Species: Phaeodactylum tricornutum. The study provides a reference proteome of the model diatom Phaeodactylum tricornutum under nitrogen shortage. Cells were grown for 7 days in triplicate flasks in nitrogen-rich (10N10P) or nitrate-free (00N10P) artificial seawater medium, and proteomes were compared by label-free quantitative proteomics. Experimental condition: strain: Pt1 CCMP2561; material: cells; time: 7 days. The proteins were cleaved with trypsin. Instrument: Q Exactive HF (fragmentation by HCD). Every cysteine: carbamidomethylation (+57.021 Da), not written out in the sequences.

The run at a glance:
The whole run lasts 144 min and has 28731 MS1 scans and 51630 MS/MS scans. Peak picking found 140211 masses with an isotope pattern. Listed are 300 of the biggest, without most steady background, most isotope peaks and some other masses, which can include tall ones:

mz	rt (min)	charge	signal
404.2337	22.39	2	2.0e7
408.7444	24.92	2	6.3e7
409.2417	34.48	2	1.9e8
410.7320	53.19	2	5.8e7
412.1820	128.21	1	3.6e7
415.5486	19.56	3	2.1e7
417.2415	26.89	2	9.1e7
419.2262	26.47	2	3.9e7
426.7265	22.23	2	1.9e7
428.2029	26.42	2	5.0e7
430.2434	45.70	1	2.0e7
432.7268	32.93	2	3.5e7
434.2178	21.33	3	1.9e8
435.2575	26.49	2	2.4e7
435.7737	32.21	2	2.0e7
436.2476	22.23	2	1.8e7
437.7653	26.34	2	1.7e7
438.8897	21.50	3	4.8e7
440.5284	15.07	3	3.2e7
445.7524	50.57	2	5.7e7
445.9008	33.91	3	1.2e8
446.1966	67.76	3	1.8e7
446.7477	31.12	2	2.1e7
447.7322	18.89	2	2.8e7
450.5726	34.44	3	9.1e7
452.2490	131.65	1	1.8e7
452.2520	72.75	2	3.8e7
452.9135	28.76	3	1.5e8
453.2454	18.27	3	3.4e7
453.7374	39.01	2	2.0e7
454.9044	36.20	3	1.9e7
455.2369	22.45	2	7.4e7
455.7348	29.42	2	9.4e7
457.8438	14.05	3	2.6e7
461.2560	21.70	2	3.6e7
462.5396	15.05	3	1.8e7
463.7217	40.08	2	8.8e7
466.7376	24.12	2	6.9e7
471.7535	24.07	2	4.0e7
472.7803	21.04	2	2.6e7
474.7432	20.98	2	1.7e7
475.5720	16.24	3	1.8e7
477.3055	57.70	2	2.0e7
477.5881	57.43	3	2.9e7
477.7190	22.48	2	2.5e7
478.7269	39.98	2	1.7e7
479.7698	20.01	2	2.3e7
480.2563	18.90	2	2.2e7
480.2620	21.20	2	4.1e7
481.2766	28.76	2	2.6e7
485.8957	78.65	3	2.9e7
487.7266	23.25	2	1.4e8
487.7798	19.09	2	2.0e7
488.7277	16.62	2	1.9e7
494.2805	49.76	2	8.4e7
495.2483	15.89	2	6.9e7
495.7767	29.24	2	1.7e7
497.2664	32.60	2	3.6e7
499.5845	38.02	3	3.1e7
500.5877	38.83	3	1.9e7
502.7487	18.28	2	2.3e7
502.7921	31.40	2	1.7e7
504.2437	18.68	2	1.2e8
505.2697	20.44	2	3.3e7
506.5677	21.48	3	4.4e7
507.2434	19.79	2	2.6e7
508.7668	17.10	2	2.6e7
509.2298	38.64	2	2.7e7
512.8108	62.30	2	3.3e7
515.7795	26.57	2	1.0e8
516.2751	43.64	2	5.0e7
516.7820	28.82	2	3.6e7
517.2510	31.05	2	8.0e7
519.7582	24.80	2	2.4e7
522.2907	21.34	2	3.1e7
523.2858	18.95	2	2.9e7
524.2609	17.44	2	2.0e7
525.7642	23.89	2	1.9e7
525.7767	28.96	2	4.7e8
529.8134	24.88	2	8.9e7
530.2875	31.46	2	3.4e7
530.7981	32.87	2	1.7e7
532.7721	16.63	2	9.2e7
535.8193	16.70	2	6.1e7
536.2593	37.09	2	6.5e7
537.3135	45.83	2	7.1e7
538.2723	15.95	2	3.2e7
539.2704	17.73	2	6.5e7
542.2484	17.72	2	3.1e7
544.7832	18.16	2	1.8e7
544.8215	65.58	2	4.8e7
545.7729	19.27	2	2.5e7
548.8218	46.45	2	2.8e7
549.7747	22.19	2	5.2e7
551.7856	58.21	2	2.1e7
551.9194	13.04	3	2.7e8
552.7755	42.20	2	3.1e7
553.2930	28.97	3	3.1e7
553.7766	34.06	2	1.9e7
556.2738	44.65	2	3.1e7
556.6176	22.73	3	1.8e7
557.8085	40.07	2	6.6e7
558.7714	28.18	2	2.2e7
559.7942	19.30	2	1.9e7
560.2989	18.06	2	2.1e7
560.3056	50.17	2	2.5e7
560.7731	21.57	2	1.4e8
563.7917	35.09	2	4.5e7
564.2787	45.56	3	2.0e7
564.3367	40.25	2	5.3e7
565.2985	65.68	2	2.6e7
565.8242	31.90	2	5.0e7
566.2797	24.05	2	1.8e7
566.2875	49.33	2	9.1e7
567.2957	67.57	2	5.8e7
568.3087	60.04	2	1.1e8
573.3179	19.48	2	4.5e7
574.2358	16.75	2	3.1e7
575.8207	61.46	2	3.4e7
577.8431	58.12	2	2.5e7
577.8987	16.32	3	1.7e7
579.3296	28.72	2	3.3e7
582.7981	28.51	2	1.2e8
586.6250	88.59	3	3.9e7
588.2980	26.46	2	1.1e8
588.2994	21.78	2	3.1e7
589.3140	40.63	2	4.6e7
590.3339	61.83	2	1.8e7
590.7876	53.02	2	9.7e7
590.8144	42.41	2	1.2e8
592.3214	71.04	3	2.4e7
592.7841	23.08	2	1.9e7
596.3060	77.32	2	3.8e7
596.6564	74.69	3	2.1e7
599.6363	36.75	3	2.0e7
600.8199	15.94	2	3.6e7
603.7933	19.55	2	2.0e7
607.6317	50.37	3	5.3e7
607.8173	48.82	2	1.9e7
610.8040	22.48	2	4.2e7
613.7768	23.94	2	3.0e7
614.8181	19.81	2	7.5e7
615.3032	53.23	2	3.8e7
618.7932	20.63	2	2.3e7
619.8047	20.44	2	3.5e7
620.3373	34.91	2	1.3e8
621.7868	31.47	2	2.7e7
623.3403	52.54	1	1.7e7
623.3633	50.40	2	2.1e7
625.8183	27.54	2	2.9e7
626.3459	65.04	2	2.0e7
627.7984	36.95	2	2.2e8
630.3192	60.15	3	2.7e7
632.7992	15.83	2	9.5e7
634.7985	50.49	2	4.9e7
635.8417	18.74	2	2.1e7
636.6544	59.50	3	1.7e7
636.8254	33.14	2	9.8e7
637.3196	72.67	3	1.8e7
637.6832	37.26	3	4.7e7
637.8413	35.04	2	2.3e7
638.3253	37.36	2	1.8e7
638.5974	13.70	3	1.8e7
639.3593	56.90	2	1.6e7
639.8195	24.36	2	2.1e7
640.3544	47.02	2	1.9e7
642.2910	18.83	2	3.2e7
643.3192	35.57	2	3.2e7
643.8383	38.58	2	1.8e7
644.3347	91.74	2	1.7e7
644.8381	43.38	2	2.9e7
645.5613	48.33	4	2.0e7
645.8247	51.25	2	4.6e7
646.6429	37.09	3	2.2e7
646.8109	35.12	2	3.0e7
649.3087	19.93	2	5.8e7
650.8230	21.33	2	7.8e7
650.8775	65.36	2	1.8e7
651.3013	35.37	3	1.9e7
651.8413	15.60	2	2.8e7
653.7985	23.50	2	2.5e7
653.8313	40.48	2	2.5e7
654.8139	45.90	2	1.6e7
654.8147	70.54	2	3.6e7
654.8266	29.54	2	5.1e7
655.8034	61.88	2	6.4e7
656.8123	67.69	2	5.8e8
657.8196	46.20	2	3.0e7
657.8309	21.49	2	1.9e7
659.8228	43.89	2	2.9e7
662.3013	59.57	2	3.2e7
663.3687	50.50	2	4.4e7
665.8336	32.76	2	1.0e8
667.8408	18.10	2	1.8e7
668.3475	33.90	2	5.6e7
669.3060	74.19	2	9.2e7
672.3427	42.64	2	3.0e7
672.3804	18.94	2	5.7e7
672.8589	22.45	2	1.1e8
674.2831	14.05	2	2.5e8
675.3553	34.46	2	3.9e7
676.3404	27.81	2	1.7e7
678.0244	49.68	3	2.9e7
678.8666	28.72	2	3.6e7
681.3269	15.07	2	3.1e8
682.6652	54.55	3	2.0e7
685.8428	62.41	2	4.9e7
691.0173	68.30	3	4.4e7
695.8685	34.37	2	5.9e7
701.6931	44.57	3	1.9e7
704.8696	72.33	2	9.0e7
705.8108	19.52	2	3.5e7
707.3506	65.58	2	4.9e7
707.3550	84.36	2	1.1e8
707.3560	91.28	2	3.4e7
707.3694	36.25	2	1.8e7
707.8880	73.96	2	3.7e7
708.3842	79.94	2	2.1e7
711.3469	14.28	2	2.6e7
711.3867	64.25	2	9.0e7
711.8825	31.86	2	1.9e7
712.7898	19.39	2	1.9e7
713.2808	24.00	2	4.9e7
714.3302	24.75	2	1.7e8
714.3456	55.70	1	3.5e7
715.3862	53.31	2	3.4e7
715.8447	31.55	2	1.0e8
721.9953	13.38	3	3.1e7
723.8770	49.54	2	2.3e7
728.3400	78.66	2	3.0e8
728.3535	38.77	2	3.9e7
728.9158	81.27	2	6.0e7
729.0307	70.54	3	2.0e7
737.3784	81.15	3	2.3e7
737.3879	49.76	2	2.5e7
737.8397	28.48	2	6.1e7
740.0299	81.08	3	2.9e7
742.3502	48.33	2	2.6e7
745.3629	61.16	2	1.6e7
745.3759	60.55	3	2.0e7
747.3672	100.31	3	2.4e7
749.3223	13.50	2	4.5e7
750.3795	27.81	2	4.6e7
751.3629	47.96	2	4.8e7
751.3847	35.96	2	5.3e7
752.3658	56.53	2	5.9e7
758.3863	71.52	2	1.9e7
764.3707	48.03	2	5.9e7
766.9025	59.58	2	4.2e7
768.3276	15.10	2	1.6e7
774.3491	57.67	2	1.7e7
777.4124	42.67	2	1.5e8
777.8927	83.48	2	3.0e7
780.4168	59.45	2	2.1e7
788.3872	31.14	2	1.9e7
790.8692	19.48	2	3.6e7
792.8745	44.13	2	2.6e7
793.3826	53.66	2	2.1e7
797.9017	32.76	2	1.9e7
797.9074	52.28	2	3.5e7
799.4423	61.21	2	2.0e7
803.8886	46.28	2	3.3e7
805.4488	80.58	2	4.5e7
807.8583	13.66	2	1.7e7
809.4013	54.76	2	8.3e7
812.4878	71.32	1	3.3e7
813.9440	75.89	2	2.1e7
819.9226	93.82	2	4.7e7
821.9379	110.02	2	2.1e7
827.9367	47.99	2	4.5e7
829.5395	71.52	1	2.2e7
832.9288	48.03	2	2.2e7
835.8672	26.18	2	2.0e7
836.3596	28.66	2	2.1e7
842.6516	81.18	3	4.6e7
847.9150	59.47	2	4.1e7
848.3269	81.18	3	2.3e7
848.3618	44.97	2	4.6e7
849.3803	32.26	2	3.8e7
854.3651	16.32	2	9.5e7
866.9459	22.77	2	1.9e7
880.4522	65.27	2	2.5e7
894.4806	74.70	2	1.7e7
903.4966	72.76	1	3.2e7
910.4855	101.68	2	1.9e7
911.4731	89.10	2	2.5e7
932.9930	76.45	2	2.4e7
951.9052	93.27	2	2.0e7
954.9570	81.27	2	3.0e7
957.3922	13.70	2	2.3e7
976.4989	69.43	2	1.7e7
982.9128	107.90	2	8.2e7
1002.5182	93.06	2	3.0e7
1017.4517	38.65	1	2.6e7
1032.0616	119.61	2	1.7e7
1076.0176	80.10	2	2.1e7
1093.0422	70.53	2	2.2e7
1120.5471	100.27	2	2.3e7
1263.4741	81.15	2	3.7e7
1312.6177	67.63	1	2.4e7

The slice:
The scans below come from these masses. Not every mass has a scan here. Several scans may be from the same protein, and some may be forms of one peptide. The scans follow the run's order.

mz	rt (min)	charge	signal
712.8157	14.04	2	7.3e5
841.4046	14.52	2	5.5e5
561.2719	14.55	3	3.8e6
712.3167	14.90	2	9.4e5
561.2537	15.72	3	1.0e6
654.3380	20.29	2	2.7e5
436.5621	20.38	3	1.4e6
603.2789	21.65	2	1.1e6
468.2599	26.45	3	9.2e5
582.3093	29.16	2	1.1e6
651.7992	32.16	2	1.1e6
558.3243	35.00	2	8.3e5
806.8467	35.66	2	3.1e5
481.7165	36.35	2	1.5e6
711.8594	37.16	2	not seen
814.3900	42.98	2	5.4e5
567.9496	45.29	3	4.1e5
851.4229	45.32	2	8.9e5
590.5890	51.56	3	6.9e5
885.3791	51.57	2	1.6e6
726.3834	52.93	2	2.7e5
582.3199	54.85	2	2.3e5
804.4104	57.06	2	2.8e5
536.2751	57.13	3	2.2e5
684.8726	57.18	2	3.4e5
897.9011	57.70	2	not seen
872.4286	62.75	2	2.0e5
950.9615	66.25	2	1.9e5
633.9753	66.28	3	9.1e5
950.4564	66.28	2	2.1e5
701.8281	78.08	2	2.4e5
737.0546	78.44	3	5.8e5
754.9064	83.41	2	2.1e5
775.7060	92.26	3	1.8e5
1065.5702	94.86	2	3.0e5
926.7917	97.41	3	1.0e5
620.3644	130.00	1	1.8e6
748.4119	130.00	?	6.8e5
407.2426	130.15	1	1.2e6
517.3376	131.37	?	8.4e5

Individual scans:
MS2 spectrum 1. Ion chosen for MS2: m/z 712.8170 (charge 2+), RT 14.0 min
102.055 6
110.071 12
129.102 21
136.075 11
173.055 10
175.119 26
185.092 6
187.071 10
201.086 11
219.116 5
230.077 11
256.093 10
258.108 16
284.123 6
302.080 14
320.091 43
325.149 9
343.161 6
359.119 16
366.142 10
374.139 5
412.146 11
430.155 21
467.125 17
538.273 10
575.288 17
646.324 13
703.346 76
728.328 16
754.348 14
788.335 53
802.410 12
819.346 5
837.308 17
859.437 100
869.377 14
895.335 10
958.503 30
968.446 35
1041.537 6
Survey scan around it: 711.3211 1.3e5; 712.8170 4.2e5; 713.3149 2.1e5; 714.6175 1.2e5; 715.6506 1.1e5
Suggested sequence: DGM(ox)M(ox)VGVGAGQQSR
Assignment confidence: confident, 99%
From: MGS-like domain-containing protein (PHATRDRAFT_23429, B7GBN9)
Peaks accounted for:
175.119,y1
575.288,y5
646.324,y6
703.346,y7
802.410,y8
859.437,y9
958.503,y10
173.055,b2
320.091,b3
467.125,b4
1041.537,y11-64
256.093,b3-64
302.080,b3-18

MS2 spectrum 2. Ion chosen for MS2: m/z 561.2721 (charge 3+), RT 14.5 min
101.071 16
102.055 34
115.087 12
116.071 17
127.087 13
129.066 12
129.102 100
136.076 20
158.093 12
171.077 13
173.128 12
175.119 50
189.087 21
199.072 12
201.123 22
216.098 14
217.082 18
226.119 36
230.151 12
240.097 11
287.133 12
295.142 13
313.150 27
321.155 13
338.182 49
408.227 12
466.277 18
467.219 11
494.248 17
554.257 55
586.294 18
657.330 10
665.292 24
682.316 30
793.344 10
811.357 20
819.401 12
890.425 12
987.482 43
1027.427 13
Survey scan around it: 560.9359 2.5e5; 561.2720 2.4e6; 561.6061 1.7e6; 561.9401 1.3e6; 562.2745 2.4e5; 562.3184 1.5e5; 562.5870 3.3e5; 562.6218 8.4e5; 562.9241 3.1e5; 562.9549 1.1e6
Suggested sequence: TKPQSISEEQSEYR
Assignment confidence: confident, 99%
From: Tic22-like protein (PTTT1_LOCUS9212, A0A8J9T7E1)
Peaks accounted for:
175.119,y1
338.182,y2
554.257,y4
682.316,y5
811.357,y6
1027.427,y8
230.151,b2
158.093,y1-17
321.155,y2-17
665.292,y5-17
793.344,y6-18
295.142,int. PQS-18
313.150,int. PQS
101.071,imm(Q)
102.055,imm(E)
136.076,imm(Y)

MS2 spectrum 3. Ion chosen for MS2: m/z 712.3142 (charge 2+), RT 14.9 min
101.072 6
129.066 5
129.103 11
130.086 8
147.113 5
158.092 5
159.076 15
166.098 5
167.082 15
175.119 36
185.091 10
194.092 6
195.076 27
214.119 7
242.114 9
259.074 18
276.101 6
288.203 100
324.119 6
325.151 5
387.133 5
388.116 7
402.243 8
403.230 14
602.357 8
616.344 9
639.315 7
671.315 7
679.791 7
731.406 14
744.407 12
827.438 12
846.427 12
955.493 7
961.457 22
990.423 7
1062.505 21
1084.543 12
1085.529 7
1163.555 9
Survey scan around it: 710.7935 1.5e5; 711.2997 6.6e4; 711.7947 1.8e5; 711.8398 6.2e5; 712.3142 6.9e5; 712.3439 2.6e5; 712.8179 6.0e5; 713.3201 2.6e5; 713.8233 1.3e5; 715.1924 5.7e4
Suggested sequence: QM(ox)EQM(ox)QNVDIR
Assignment confidence: fairly confident, 90%
From: Tic22-like protein (PTTT1_LOCUS9212, A0A8J9T7E1)
Peaks accounted for:
175.119,y1
288.203,y2
403.230,y3
616.344,y5
744.407,y6
276.101,b2
158.092,y1-17
827.438,y7-64
955.493,y8-64
1084.543,y9-64
259.074,b2-17
387.133,b3-18
388.116,b3-17
101.072,a1
214.119,int. NV

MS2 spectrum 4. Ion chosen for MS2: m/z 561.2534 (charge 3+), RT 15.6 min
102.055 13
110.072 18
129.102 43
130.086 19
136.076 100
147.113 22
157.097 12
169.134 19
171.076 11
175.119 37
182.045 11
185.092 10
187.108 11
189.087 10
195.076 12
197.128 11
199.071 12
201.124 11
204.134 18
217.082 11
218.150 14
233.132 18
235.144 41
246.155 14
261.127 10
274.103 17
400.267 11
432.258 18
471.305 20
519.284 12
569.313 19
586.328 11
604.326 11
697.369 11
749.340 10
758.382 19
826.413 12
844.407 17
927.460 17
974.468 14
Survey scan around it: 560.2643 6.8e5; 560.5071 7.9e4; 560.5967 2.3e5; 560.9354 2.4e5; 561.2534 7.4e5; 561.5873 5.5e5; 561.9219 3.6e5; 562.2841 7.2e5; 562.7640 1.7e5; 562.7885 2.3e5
Suggested sequence: IDM(ox)SEYTEQHSVAR
Assignment confidence: confident, 99%
From: Clp R domain-containing protein (PHATRDRAFT_51134, B7G704)
Peaks accounted for:
175.119,y1
246.155,y2
432.258,y4
569.313,y5
697.369,y6
826.413,y7
927.460,y8
201.124,a2
102.055,imm(E)
110.072,imm(H)
136.076,imm(Y)

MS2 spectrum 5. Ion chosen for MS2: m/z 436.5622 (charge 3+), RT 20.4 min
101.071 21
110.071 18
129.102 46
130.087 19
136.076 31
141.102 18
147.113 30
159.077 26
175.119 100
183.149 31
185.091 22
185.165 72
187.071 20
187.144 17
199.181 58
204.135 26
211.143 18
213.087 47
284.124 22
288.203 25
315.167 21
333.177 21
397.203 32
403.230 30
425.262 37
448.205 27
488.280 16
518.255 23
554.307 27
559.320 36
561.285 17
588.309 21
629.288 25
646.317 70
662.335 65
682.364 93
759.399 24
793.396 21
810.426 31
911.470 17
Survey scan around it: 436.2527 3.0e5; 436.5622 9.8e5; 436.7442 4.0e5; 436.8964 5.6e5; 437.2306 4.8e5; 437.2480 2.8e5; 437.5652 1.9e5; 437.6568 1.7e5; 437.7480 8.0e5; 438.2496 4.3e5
Suggested sequence: LPDATQGAEHLR
Assignment confidence: confident, 99%
From: Plant heme peroxidase family profile domain-containing protein (PTTT1_LOCUS8944, A0A8J9S1J7)
Peaks accounted for:
175.119,y1
288.203,y2
425.262,y3
554.307,y4
682.364,y6
810.426,y7
911.470,y8
211.143,b2
333.177,y6-17^2+
793.396,y7-17
183.149,a2
284.124,int. PDA
101.071,imm(Q)
110.071,imm(H)

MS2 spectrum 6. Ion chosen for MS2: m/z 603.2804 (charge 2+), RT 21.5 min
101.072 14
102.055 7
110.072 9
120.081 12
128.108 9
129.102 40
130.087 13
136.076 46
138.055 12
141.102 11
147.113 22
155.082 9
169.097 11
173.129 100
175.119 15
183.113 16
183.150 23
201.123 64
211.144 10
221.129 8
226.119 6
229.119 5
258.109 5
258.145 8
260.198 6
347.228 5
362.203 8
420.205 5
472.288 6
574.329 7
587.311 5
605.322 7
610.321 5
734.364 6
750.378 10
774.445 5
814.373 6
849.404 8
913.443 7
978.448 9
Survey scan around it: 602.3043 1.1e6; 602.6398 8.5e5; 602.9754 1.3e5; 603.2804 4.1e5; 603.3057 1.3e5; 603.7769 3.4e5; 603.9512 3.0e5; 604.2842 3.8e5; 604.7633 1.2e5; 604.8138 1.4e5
Suggested sequence: EVYGM(ox)TFSQK
Assignment confidence: fairly confident, 85%
From: MGS-like domain-containing protein (PHATRDRAFT_23429, B7GBN9)
Peaks accounted for:
147.113,y1
362.203,y3
610.321,y5
814.373,y7
229.119,b2
129.102,y1-18
130.087,y1-17
258.145,y2-17
750.378,y7-64
913.443,y8-64
102.055,a1
201.123,a2
101.072,imm(Q)
120.081,imm(F)
136.076,imm(Y)

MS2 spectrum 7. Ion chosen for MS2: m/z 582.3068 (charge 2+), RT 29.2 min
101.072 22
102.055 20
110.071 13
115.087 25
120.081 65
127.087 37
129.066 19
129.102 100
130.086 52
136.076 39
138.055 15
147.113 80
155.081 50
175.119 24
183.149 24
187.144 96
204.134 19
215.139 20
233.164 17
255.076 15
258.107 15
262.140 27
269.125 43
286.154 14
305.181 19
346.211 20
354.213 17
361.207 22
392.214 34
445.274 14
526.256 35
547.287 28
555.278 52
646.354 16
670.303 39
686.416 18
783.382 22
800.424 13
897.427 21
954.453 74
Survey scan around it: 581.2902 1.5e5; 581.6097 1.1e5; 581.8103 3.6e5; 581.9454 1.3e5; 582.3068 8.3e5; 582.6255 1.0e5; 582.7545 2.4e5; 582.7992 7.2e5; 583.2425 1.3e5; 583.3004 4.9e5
Suggested sequence: TLDM(ox)GALVAGAK via the M+1 peak
Assignment confidence: leaning, 75%
From: Clp R domain-containing protein (PHATRDRAFT_51134, B7G704), if the peptide is right
Peaks accounted for:
147.113,y1
346.211,y4
445.274,y5
686.416,y8
215.139,b2
129.102,y1-18
130.086,y1-17
187.144,a2

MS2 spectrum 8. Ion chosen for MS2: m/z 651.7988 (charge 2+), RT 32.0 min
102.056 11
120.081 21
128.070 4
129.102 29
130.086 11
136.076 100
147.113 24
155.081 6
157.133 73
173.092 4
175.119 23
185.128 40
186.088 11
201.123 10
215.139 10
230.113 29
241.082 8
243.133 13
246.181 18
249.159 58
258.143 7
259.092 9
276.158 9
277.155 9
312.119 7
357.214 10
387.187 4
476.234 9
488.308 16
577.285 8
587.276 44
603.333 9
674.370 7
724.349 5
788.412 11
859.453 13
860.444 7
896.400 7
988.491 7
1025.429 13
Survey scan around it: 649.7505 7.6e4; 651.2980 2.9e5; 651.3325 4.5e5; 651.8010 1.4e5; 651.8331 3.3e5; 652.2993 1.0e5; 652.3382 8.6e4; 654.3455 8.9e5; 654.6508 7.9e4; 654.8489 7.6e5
Suggested sequence: YIEGDFTAEEK via the M+1 peak
Assignment confidence: confident, 99%
From: MGS-like domain-containing protein (PHATRDRAFT_23429, B7GBN9)
Peaks accounted for:
147.113,y1
276.158,y2
476.234,y4
577.285,y5
724.349,y6
896.400,y8
1025.429,y9
277.155,b2
129.102,y1-18
130.086,y1-17
258.143,y2-18
387.187,y3-18
249.159,a2
102.056,imm(E)
120.081,imm(F)
136.076,imm(Y)

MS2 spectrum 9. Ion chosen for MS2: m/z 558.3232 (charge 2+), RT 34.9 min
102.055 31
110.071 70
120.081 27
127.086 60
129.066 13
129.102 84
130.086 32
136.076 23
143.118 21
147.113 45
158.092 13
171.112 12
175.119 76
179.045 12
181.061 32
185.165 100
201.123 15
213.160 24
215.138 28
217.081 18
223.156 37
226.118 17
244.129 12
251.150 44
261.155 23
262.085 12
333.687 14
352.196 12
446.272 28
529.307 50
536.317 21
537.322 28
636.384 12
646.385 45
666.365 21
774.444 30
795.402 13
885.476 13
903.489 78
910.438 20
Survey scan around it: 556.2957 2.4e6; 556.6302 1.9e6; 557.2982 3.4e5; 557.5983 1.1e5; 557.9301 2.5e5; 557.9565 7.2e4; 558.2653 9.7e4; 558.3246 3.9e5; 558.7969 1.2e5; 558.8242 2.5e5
Suggested sequence: VIEQSLSIAR
Assignment confidence: confident, 99%
From: Clp R domain-containing protein (PHATRDRAFT_51134, B7G704)
Peaks accounted for:
175.119,y1
446.272,y4
646.385,y6
774.444,y7
903.489,y8
213.160,b2
158.092,y1-17
885.476,y8-18
185.165,a2
102.055,imm(E)

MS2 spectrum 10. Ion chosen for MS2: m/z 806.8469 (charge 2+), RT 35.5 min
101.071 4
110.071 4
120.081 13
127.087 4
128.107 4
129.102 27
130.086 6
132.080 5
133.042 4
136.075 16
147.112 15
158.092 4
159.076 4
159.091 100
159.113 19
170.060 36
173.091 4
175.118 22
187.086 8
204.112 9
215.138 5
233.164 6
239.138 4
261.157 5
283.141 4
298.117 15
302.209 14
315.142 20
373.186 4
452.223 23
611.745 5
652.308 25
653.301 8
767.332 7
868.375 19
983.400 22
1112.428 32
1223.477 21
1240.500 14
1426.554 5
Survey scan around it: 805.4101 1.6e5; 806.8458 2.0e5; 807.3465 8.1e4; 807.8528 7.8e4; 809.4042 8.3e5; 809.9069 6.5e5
Suggested sequence: SVWQEDTDAEGGYR
Assignment confidence: confident, 99%
From: DUF1995 domain-containing protein (PTTT1_LOCUS47122, A0A8J9SE45)
Peaks accounted for:
175.118,y1
452.223,y4
652.308,y6
767.332,y7
868.375,y8
983.400,y9
1240.500,y11
373.186,b3
158.092,y1-17
1223.477,y11-17
611.745,y11-18^2+
159.113,a2
315.142,int. WQ
101.071,imm(Q)
136.075,imm(Y)
159.091,imm(W)

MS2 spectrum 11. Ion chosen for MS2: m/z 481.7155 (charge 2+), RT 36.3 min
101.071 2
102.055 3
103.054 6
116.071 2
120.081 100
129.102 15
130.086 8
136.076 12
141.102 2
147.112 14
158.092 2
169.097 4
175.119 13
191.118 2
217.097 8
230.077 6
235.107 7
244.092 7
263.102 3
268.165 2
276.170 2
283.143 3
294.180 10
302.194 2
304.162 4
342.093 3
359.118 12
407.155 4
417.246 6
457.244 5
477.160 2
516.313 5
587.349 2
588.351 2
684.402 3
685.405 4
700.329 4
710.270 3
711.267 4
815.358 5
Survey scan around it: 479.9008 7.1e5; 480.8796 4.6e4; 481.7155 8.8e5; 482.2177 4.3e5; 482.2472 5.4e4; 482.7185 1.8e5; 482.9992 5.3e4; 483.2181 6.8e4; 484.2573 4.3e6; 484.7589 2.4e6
Suggested sequence: FDNEYFK
Assignment confidence: confident, 99%
From: Plant heme peroxidase family profile domain-containing protein (PTTT1_LOCUS8944, A0A8J9S1J7)
Peaks accounted for:
147.112,y1
294.180,y2
457.244,y3
700.329,y5
815.358,y6
263.102,b2
129.102,y1-18
130.086,y1-17
276.170,y2-18
235.107,a2
230.077,int. DN
244.092,int. NE
359.118,int. DNE
407.155,int. NEY
102.055,imm(E)
120.081,imm(F)
136.076,imm(Y)

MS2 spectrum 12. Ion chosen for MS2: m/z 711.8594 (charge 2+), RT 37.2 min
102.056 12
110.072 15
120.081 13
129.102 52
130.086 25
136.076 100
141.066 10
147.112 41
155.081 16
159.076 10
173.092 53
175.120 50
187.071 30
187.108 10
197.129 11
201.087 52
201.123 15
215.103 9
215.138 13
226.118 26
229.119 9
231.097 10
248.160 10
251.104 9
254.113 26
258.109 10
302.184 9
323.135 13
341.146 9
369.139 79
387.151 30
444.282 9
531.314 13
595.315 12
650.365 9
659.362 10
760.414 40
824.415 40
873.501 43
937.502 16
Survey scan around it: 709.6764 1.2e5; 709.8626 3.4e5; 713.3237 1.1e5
Suggested sequence: EAADVLTQSM(ox)LTK
Assignment confidence: confident, 99%
From: Clp R domain-containing protein (PHATRDRAFT_51134, B7G704)
Peaks accounted for:
147.112,y1
248.160,y2
595.315,y5
824.415,y7
937.502,y8
201.087,b2
387.151,b4
129.102,y1-18
130.086,y1-17
444.282,y4-64
531.314,y5-64
760.414,y7-64
873.501,y8-64
254.113,b3-18
369.139,b4-18
102.056,a1
173.092,a2
159.076,int. AD-28
187.071,int. AD
187.108,int. DV-28
197.129,int. LT-18
215.103,int. DV
215.138,int. LT
258.109,int. AAD

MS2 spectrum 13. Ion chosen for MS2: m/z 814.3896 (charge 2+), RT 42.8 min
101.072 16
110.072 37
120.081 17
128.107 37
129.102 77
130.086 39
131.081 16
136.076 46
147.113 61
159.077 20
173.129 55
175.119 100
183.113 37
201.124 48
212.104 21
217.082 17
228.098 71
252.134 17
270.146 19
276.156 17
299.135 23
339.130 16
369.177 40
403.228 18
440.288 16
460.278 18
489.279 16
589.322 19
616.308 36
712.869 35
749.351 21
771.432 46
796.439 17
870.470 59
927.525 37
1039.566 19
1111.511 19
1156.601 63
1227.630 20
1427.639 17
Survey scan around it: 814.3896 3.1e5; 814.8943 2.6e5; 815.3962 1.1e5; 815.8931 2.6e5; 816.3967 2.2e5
Suggested sequence: VTSASAEETYEALEK
Assignment confidence: fairly confident, 90%
From: Clp R domain-containing protein (PHATRDRAFT_51134, B7G704)
Peaks accounted for:
147.113,y1
276.156,y2
460.278,y4
589.322,y5
1111.511,y9
201.124,b2
129.102,y1-18
130.086,y1-17
183.113,b2-18
270.146,b3-18
173.129,a2
136.076,imm(Y)

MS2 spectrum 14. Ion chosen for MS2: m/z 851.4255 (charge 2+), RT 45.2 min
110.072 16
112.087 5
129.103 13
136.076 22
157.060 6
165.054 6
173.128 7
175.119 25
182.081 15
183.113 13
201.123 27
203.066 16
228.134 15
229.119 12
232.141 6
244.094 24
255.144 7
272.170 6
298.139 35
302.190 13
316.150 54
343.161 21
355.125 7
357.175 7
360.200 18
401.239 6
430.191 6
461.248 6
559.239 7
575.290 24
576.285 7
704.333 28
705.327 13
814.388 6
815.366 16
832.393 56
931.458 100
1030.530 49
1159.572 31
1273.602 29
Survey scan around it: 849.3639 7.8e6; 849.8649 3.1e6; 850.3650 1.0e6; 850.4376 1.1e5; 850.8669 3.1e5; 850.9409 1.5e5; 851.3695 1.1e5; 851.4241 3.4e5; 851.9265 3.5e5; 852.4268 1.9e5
Suggested sequence: LSDLNEVVQENTGAGR
Assignment confidence: confident, 99%
From: Tic22-like protein (PTTT1_LOCUS9212, A0A8J9T7E1)
Peaks accounted for:
175.119,y1
232.141,y2
360.200,y4
461.248,y5
575.290,y6
704.333,y7
832.393,y8
931.458,y9
1030.530,y10
1159.572,y11
201.123,b2
316.150,b3
814.388,y8-18
815.366,y8-17
183.113,b2-18
298.139,b3-18
173.128,a2
203.066,int. SD
228.134,int. LN
229.119,int. DL
244.094,int. NE
343.161,int. DLN
357.175,int. LNE
430.191,int. SDLN
112.087,imm(R-17)

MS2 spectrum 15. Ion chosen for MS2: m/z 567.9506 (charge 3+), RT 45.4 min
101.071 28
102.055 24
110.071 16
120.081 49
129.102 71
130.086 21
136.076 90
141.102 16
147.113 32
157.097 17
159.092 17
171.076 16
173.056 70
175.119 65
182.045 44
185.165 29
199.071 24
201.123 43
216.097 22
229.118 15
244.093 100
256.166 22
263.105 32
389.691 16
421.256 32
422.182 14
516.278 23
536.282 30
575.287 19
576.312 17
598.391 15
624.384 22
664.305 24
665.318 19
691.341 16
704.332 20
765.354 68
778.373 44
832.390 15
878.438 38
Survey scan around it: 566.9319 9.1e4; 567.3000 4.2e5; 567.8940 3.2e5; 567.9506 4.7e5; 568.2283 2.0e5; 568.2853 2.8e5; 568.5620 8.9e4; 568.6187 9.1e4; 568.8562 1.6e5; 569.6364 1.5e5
Same neutral mass as scan 14, in a different charge state and at about the same time. Shared peaks include scan 14's b2, y1, y6, y7 and y8.
Suggested sequence: LSDLNEVVQENTGAGR
Assignment confidence: fairly confident, 90%
From: Tic22-like protein (PTTT1_LOCUS9212, A0A8J9T7E1)
Peaks accounted for:
175.119,y1
575.287,y6
704.332,y7
832.390,y8
201.123,b2
101.071,imm(Q)
102.055,imm(E)

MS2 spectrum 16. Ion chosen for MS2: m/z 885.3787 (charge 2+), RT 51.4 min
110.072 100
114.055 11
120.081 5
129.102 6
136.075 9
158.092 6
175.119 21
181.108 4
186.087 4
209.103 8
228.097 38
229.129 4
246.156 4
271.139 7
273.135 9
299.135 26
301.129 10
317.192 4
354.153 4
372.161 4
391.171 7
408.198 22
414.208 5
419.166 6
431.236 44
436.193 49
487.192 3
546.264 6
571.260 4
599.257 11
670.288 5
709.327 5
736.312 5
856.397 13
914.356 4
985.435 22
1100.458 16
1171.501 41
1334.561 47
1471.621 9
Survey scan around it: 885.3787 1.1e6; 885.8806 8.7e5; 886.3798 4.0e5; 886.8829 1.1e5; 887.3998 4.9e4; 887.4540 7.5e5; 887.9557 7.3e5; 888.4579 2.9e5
Suggested sequence: (ac)-ANAHYADEFYDNAAR
Assignment confidence: confident, 99%
From: Plant heme peroxidase family profile domain-containing protein (PTTT1_LOCUS8944, A0A8J9S1J7)
Peaks accounted for:
175.119,y1
246.156,y2
317.192,y3
431.236,y4
546.264,y5
709.327,y6
856.397,y7
985.435,y8
1100.458,y9
1171.501,y10
1334.561,y11
1471.621,y12
736.312,y12^2+
114.055,b1
228.097,b2
299.135,b3
436.193,b4
599.257,b5
670.288,b6
914.356,b8
158.092,y1-17
229.129,y2-17
414.208,y4-17
419.166,b4-17
271.139,a3
408.198,a4
571.260,a5
181.108,int. AH-28
186.087,int. NA
209.103,int. AH
273.135,int. HY-28
301.129,int. HY
487.192,int. HYAD
110.072,imm(H)
120.081,imm(F)
136.075,imm(Y)

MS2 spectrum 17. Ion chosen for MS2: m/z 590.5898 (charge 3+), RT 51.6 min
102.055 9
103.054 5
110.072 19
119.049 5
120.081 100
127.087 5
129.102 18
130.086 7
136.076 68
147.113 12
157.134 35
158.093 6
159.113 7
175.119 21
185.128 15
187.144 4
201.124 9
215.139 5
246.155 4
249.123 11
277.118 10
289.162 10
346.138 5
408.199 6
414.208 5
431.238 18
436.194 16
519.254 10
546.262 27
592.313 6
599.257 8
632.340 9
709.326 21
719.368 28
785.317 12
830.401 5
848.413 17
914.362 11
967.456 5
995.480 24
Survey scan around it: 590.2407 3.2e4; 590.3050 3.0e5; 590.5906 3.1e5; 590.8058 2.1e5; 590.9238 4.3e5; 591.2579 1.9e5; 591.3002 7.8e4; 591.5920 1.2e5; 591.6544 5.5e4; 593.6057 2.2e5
Same neutral mass as scan 16, in a different charge state and at about the same time. Shared peaks include that scan's b4, b5, b8, y1, y2, y4, y5 and y6.
Suggested sequence: (ac)-ANAHYADEFYDNAAR
Assignment confidence: confident, 99%
From: Plant heme peroxidase family profile domain-containing protein (PTTT1_LOCUS8944, A0A8J9S1J7)
Peaks accounted for:
175.119,y1
246.155,y2
431.238,y4
546.262,y5
709.326,y6
436.194,b4
599.257,b5
785.317,b7
914.362,b8
158.093,y1-17
414.208,y4-17
408.199,a4
249.123,int. EF-28
277.118,int. EF
102.055,imm(E)
110.072,imm(H)
120.081,imm(F)
136.076,imm(Y)

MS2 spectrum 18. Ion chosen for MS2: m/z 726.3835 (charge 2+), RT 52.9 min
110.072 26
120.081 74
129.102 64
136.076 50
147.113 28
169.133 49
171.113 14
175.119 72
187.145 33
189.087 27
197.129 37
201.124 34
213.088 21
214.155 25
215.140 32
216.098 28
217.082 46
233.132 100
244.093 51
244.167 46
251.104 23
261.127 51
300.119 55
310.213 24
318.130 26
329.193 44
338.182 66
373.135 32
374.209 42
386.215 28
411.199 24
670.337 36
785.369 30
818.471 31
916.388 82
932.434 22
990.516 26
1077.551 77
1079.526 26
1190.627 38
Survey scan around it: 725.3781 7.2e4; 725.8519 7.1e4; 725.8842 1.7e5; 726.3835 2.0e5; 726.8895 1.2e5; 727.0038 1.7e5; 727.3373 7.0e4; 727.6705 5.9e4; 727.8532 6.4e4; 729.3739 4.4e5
Suggested sequence: M(ox)LISGDISSGSIVR via the M+1 peak
Assignment confidence: fairly confident, 90%
From: Clp R domain-containing protein (PHATRDRAFT_51134, B7G704)
Peaks accounted for:
175.119,y1
818.471,y8
990.516,y10
1077.551,y11
1190.627,y12
261.127,b2
374.209,b3
197.129,b2-64
310.213,b3-64
233.132,a2

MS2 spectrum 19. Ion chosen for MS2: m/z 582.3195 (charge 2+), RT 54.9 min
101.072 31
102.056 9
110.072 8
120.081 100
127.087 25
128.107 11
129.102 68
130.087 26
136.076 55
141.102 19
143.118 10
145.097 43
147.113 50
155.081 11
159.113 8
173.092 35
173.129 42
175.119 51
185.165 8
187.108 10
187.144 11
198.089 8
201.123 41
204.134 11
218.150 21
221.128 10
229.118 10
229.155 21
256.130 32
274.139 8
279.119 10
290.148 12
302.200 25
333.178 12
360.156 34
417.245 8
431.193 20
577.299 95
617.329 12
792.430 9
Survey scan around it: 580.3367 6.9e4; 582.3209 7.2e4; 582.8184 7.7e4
Suggested sequence: no confident match

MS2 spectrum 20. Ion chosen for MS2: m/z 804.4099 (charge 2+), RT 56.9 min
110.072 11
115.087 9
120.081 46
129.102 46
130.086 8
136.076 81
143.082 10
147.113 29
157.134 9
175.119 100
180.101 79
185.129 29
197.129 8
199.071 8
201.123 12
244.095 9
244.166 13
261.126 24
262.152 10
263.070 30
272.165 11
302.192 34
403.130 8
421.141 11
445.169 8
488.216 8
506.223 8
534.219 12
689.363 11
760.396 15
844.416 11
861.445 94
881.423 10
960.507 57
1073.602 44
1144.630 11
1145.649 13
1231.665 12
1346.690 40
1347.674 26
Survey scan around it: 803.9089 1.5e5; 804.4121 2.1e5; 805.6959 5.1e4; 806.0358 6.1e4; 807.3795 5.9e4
Suggested sequence: IM(ox)DSALVTAAQLSDR via the M+1 peak
Assignment confidence: confident, 99%
From: Clp R domain-containing protein (PHATRDRAFT_51134, B7G704)
Peaks accounted for:
175.119,y1
689.363,y6
760.396,y7
861.445,y8
960.507,y9
1073.602,y10
1144.630,y11
1231.665,y12
1346.690,y13
261.126,b2
534.219,b5
844.416,y8-17
197.129,b2-64
115.087,int. AA-28
143.082,int. AA
157.134,int. AL-28
185.129,int. AL
201.123,int. VT
263.070,int. M(ox)D
421.141,int. M(ox)DSA

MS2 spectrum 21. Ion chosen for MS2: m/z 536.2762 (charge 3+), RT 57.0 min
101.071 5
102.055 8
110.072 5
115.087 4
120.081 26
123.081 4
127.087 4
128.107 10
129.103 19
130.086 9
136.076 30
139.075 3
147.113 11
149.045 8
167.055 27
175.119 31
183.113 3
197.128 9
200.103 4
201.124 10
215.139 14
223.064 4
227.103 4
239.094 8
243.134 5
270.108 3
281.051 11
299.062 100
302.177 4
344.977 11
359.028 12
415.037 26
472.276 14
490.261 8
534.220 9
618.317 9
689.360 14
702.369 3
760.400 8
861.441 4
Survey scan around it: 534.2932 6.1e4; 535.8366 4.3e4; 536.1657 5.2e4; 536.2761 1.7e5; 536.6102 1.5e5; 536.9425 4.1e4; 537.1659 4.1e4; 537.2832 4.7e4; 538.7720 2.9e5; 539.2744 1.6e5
Suggested sequence: IM(ox)DSALVTAAQLSDR
Assignment confidence: confident, 99%
From: Clp R domain-containing protein (PHATRDRAFT_51134, B7G704)
Peaks accounted for:
175.119,y1
490.261,y4
618.317,y5
689.360,y6
760.400,y7
861.441,y8
534.220,b5
197.128,b2-64
101.071,imm(Q)

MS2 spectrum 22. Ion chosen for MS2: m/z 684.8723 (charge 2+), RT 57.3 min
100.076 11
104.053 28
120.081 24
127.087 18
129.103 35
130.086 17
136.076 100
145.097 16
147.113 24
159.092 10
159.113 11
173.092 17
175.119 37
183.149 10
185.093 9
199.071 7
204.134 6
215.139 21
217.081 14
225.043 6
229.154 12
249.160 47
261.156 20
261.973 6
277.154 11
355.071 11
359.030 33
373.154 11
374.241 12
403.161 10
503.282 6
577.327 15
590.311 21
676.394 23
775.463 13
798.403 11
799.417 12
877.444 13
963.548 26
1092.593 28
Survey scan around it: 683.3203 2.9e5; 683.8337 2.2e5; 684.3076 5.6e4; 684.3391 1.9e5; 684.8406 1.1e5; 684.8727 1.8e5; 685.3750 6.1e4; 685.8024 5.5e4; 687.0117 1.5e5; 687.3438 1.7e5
Suggested sequence: YLESTVVTTLSR
Assignment confidence: confident, 99%
From: Clp R domain-containing protein (PHATRDRAFT_51134, B7G704)
Peaks accounted for:
175.119,y1
577.327,y5
676.394,y6
775.463,y7
963.548,y9
1092.593,y10
277.154,b2
249.160,a2
136.076,imm(Y)
Further peaks fit a co-eluting peptide: ATMSVTWSELNK, 2+, precursor 683.84. Ions: y1 147.113, b2 173.092, y2 261.156, y3 374.241, y4 503.282, y5 590.311, y7 877.444

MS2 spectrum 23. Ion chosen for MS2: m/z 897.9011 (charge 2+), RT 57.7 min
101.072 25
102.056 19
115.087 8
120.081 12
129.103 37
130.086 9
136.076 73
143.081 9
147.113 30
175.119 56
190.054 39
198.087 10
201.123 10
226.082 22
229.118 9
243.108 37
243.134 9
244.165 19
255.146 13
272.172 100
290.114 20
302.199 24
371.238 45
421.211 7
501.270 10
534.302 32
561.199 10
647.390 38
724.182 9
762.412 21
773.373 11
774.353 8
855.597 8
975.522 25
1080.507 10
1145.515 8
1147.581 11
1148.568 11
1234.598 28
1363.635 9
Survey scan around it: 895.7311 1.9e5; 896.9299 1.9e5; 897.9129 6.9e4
Suggested sequence: (ac)-M(ox)QNESGDNVDLYVPR
Assignment confidence: confident, 99%
From: 40S ribosomal protein S21 (PTTT1_LOCUS33654, A0A8J9SAC0)
Peaks accounted for:
175.119,y1
272.172,y2
371.238,y3
534.302,y4
647.390,y5
762.412,y6
975.522,y8
1147.581,y10
1234.598,y11
1363.635,y12
190.054,b1
561.199,b4
255.146,y2-17
290.114,a2
201.123,int. DL-28
229.118,int. DL
243.108,int. QN
101.072,imm(Q)
102.056,imm(E)
136.076,imm(Y)

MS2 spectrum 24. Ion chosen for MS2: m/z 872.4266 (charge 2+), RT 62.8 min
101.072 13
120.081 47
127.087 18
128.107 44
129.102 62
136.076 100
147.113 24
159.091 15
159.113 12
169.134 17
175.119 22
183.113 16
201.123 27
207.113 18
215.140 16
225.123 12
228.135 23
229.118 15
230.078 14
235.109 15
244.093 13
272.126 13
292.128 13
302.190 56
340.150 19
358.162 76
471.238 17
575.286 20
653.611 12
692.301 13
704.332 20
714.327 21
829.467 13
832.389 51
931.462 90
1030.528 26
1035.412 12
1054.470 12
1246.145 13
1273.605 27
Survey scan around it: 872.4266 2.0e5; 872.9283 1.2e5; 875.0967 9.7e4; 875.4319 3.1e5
Compared with scan 14, the neutral mass is about 42.00 Da heavier. Shared peaks include that scan's y1, y6, y7, y8, y9 and y10. Shifted by that mass: scan 14's b3 to 358.162.
Suggested sequence: (ac)-LSDLNEVVQENTGAGR
Assignment confidence: fairly confident, 85%
From: Tic22-like protein (PTTT1_LOCUS9212, A0A8J9T7E1)
Peaks accounted for:
175.119,y1
575.286,y6
704.332,y7
832.389,y8
931.462,y9
1030.528,y10
1273.605,y12
358.162,b3
471.238,b4
714.327,b6
225.123,b2-18
340.150,b3-18
128.107,a1
215.140,a2
201.123,int. DL-28
228.135,int. LN
229.118,int. DL
244.093,int. NE
101.072,imm(Q)

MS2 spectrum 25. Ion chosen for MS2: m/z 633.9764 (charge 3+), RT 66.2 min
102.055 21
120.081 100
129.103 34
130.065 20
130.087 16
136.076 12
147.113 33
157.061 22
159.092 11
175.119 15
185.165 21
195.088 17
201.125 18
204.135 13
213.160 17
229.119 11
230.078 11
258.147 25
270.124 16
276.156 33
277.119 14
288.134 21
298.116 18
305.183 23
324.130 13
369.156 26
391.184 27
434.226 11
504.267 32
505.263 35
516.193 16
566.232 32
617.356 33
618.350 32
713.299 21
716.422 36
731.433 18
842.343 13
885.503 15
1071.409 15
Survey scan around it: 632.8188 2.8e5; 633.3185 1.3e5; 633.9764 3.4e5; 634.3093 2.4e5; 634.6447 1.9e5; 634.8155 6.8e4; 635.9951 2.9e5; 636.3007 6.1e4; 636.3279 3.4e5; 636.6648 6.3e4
Suggested sequence: GHEGAGGFENDIVILDEK
Assignment confidence: confident, 99%
From: Galactose oxidase (PTTT1_LOCUS2844, A0A8J9X0B7)
Peaks accounted for:
147.113,y1
276.156,y2
391.184,y3
504.267,y4
617.356,y5
716.422,y6
195.088,b2
324.130,b3
566.232,b7
713.299,b8
842.343,b9
1071.409,b11
129.103,y1-18
130.087,y1-17
258.147,y2-18
185.165,int. IV-28
201.125,int. DI-28
213.160,int. IV
229.119,int. DI
230.078,int. ND
277.119,int. FE
102.055,imm(E)
120.081,imm(F)

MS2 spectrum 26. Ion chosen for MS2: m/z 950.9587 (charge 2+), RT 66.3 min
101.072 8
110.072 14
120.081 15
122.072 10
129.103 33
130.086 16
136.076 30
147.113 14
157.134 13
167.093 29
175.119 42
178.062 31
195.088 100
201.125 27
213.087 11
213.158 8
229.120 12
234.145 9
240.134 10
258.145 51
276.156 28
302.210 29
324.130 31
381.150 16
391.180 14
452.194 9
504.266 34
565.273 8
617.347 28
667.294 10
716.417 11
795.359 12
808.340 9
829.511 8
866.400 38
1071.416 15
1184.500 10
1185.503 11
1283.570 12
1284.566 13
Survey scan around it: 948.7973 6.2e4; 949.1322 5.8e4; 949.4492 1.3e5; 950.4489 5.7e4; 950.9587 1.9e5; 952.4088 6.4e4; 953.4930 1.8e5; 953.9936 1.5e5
Suggested sequence: GHEGAGGFENDIVILDEK via the M+1 peak
Assignment confidence: confident, 99%
From: Galactose oxidase (PTTT1_LOCUS2844, A0A8J9X0B7)
Peaks accounted for:
147.113,y1
276.156,y2
391.180,y3
504.266,y4
617.347,y5
716.417,y6
829.511,y7
195.088,b2
324.130,b3
381.150,b4
452.194,b5
1071.416,b11
1184.500,b12
1283.570,b13
129.103,y1-18
130.086,y1-17
258.145,y2-18
167.093,a2
201.125,int. DI-28
213.158,int. IV
229.120,int. DI
110.072,imm(H)
120.081,imm(F)
1185.503,b12 M+1
1284.566,b13 M+1

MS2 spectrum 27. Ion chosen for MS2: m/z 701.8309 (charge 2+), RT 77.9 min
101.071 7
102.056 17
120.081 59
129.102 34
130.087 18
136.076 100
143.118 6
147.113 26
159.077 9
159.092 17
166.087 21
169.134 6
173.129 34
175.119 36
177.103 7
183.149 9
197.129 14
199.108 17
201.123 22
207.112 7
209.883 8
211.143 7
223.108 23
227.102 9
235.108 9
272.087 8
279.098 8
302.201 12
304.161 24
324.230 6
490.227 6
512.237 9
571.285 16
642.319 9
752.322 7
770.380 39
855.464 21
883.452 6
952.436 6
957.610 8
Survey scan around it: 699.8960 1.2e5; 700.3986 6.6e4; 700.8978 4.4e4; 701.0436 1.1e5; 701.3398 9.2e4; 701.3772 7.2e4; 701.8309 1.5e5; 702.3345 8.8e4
Suggested sequence: SLYSSLFDADER
Assignment confidence: confident, 99%
From: Clp R domain-containing protein (PHATRDRAFT_51134, B7G704)
Peaks accounted for:
175.119,y1
304.161,y2
490.227,y4
752.322,y6
952.436,y8
201.123,b2
173.129,a2
102.056,imm(E)
120.081,imm(F)
136.076,imm(Y)

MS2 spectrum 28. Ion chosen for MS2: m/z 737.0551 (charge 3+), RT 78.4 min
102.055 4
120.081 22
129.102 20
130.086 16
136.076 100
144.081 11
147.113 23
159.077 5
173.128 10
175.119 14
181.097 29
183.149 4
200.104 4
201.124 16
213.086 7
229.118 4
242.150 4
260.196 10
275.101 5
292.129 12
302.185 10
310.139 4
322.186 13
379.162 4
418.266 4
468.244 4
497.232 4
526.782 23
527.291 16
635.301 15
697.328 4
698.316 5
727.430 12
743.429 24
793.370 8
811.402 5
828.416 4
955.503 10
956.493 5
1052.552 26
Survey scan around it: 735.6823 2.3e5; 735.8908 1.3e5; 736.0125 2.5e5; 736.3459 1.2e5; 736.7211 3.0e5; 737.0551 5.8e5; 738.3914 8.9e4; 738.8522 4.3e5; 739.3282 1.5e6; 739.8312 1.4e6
Suggested sequence: QASNLGSGLVTGAPPDPLDGTIK via the M+1 peak
Assignment confidence: fairly confident, 90%
From: Tic22-like protein (PTTT1_LOCUS9212, A0A8J9T7E1)
Peaks accounted for:
147.113,y1
260.196,y2
418.266,y4
743.429,y7
955.503,y9
1052.552,y10
526.782,y10^2+
200.104,b2
828.416,b9
129.102,y1-18
130.086,y1-17
201.124,y4-17^2+
497.232,b5-17
697.328,b8-18
698.316,b8-17
811.402,b9-17
310.139,int. PPD
635.301,int. PPDPLD

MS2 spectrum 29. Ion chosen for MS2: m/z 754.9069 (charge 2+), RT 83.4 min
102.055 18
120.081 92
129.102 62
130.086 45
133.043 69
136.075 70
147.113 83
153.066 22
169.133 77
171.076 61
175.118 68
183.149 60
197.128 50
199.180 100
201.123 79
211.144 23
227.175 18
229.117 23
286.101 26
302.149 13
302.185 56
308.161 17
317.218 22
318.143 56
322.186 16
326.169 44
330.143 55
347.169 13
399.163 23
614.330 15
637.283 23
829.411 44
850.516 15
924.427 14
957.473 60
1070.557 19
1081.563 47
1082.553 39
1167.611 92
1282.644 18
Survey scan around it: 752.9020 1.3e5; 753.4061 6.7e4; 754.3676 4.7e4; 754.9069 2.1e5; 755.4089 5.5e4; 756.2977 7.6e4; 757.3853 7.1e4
Suggested sequence: LIDPLQNTYYLR
Assignment confidence: confident, 99%
From: DUF1995 domain-containing protein (PTTT1_LOCUS47122, A0A8J9SE45)
Peaks accounted for:
175.118,y1
614.330,y4
829.411,y6
957.473,y7
1070.557,y8
1167.611,y9
1282.644,y10
227.175,b2
199.180,a2
326.169,int. IDP
136.075,imm(Y)

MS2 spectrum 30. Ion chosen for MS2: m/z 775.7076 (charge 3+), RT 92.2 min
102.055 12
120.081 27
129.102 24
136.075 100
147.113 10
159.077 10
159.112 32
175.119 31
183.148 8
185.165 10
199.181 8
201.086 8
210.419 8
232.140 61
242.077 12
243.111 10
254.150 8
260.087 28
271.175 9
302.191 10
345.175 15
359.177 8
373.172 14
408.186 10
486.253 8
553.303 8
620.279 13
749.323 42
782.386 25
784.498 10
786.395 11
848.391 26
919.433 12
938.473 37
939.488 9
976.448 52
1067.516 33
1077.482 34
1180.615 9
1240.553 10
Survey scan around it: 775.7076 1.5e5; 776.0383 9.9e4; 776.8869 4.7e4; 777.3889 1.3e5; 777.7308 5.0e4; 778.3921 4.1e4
Suggested sequence: QAGLTVTDVAEYTGAVECLDGR
Assignment confidence: fairly confident, 90%
From: MGS-like domain-containing protein (PHATRDRAFT_23429, B7GBN9)
Peaks accounted for:
175.119,y1
232.140,y2
620.279,y5
749.323,y6
848.391,y7
919.433,y8
976.448,y9
1077.482,y10
1240.553,y11
786.395,b8
553.303,b6-17
159.077,int. TG
201.086,int. AE
102.055,imm(E)
136.075,imm(Y)

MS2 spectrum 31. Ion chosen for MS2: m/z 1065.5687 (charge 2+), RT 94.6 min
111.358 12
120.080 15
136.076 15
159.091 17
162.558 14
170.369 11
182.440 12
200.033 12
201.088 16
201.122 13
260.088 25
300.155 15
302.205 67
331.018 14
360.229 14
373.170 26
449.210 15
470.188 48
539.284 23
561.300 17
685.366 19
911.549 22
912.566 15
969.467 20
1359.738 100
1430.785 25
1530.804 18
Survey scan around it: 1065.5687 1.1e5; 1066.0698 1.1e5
Suggested sequence: EVSDGIVAPSYTPQALEILK
Assignment confidence: tentative, 60%
From: MGS-like domain-containing protein (PHATRDRAFT_23429, B7GBN9), if the peptide is right
Peaks accounted for:
911.549,y8
1359.738,y12
1430.785,y13
470.188,b5-18
201.122,a2
260.088,int. SDG
373.170,int. SDGI
539.284,int. PQALE
136.076,imm(Y)

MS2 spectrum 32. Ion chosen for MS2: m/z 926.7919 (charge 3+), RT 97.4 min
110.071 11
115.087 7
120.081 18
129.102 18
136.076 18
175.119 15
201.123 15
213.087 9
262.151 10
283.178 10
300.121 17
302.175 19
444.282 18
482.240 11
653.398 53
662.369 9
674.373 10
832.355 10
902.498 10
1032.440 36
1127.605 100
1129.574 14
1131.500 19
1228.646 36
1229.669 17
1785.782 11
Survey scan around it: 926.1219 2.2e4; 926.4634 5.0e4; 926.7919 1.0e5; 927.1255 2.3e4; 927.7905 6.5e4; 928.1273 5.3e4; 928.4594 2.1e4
Suggested sequence: KADASDEDSLVSETVTPQDIAEVISR via the M+3 peak
Assignment confidence: fairly confident, 90%
From: Clp R domain-containing protein (PHATRDRAFT_51134, B7G704)
Peaks accounted for:
175.119,y1
262.151,y2
302.175,y5^2+
674.373,y6
902.498,y8
1127.605,y10
1228.646,y11
1032.440,b10
1131.500,b11
201.123,int. SL

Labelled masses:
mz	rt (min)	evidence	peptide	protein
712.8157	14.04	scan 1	DGM(ox)M(ox)VGVGAGQQSR	MGS-like domain-containing protein (B7GBN9)
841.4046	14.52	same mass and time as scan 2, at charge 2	TKPQSISEEQSEYR	Tic22-like protein (A0A8J9T7E1)
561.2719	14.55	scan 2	TKPQSISEEQSEYR	Tic22-like protein (A0A8J9T7E1)
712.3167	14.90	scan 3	QM(ox)EQM(ox)QNVDIR	Tic22-like protein (A0A8J9T7E1)
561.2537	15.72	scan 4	IDM(ox)SEYTEQHSVAR	Clp R domain-containing protein (B7G704)
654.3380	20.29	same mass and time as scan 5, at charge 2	LPDATQGAEHLR	Plant heme peroxidase family profile domain-containing protein (A0A8J9S1J7)
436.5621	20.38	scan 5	LPDATQGAEHLR	Plant heme peroxidase family profile domain-containing protein (A0A8J9S1J7)
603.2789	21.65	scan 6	EVYGM(ox)TFSQK	MGS-like domain-containing protein (B7GBN9)
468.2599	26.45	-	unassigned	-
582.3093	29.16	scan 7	TLDM(ox)GALVAGAK via the M+1 peak (uncertain)	Clp R domain-containing protein (B7G704), if the peptide is right
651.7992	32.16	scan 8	YIEGDFTAEEK via the M+1 peak	MGS-like domain-containing protein (B7GBN9)
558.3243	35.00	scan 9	VIEQSLSIAR	Clp R domain-containing protein (B7G704)
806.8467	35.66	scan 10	SVWQEDTDAEGGYR	DUF1995 domain-containing protein (A0A8J9SE45)
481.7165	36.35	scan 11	FDNEYFK	Plant heme peroxidase family profile domain-containing protein (A0A8J9S1J7)
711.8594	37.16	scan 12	EAADVLTQSM(ox)LTK	Clp R domain-containing protein (B7G704)
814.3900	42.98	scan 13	VTSASAEETYEALEK	Clp R domain-containing protein (B7G704)
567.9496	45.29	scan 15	LSDLNEVVQENTGAGR	Tic22-like protein (A0A8J9T7E1)
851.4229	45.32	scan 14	LSDLNEVVQENTGAGR	Tic22-like protein (A0A8J9T7E1)
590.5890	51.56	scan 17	(ac)-ANAHYADEFYDNAAR	Plant heme peroxidase family profile domain-containing protein (A0A8J9S1J7)
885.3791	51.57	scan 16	(ac)-ANAHYADEFYDNAAR	Plant heme peroxidase family profile domain-containing protein (A0A8J9S1J7)
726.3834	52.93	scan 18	M(ox)LISGDISSGSIVR via the M+1 peak	Clp R domain-containing protein (B7G704)
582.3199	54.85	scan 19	unassigned	-
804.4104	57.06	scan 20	IM(ox)DSALVTAAQLSDR via the M+1 peak	Clp R domain-containing protein (B7G704)
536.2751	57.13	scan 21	IM(ox)DSALVTAAQLSDR	Clp R domain-containing protein (B7G704)
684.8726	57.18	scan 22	YLESTVVTTLSR	Clp R domain-containing protein (B7G704)
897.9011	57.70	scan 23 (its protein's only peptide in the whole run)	(ac)-M(ox)QNESGDNVDLYVPR	40S ribosomal protein S21 (A0A8J9SAC0) (rests on one peptide)
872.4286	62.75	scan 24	(ac)-LSDLNEVVQENTGAGR	Tic22-like protein (A0A8J9T7E1)
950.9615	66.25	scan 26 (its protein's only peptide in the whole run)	GHEGAGGFENDIVILDEK via the M+1 peak	Galactose oxidase (A0A8J9X0B7) (rests on one peptide)
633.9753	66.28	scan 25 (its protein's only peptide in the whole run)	GHEGAGGFENDIVILDEK	Galactose oxidase (A0A8J9X0B7) (rests on one peptide)
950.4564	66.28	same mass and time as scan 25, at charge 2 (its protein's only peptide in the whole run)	GHEGAGGFENDIVILDEK	Galactose oxidase (A0A8J9X0B7) (rests on one peptide)
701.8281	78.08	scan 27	SLYSSLFDADER	Clp R domain-containing protein (B7G704)
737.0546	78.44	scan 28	QASNLGSGLVTGAPPDPLDGTIK via the M+1 peak	Tic22-like protein (A0A8J9T7E1)
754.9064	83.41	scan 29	LIDPLQNTYYLR	DUF1995 domain-containing protein (A0A8J9SE45)
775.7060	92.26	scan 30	QAGLTVTDVAEYTGAVECLDGR	MGS-like domain-containing protein (B7GBN9)
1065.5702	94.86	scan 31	EVSDGIVAPSYTPQALEILK (uncertain)	MGS-like domain-containing protein (B7GBN9), if the peptide is right
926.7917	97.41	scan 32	KADASDEDSLVSETVTPQDIAEVISR via the M+3 peak	Clp R domain-containing protein (B7G704)
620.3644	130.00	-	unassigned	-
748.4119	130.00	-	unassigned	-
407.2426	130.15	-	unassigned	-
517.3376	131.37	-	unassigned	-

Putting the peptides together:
- Scans 1, 6, 8 and 30: 4 peptides of MGS-like domain-containing protein (PHATRDRAFT_23429, B7GBN9). These scans cover residues 57-78, 407-416, 462-475 and 518-528 of its 615 residues. Scan 31 may belong here too.
- Scans 2, 3, 14, 15, 24 and 28: 4 peptides of Tic22-like protein (PTTT1_LOCUS9212, A0A8J9T7E1). These scans cover residues 90-119, 140-150 and 162-184 of its 409 residues.
- Scans 4, 9, 12, 13, 18, 20, 21, 22, 27 and 32: 9 peptides of Clp R domain-containing protein (PHATRDRAFT_51134, B7G704). These scans cover residues 13-22, 123-135, 151-165, 367-381, 526-551, 626-637, 642-655 and 831-856 of its 887 residues. Scan 7 may belong here too.
- Scans 5, 11, 16 and 17: 3 peptides of Plant heme peroxidase family profile domain-containing protein (PTTT1_LOCUS8944, A0A8J9S1J7). These scans cover residues 2-16, 133-144 and 187-193 of its 277 residues.
- Scans 10 and 29: 2 peptides of DUF1995 domain-containing protein (PTTT1_LOCUS47122, A0A8J9SE45). These scans cover residues 273-284 and 300-313 of its 360 residues.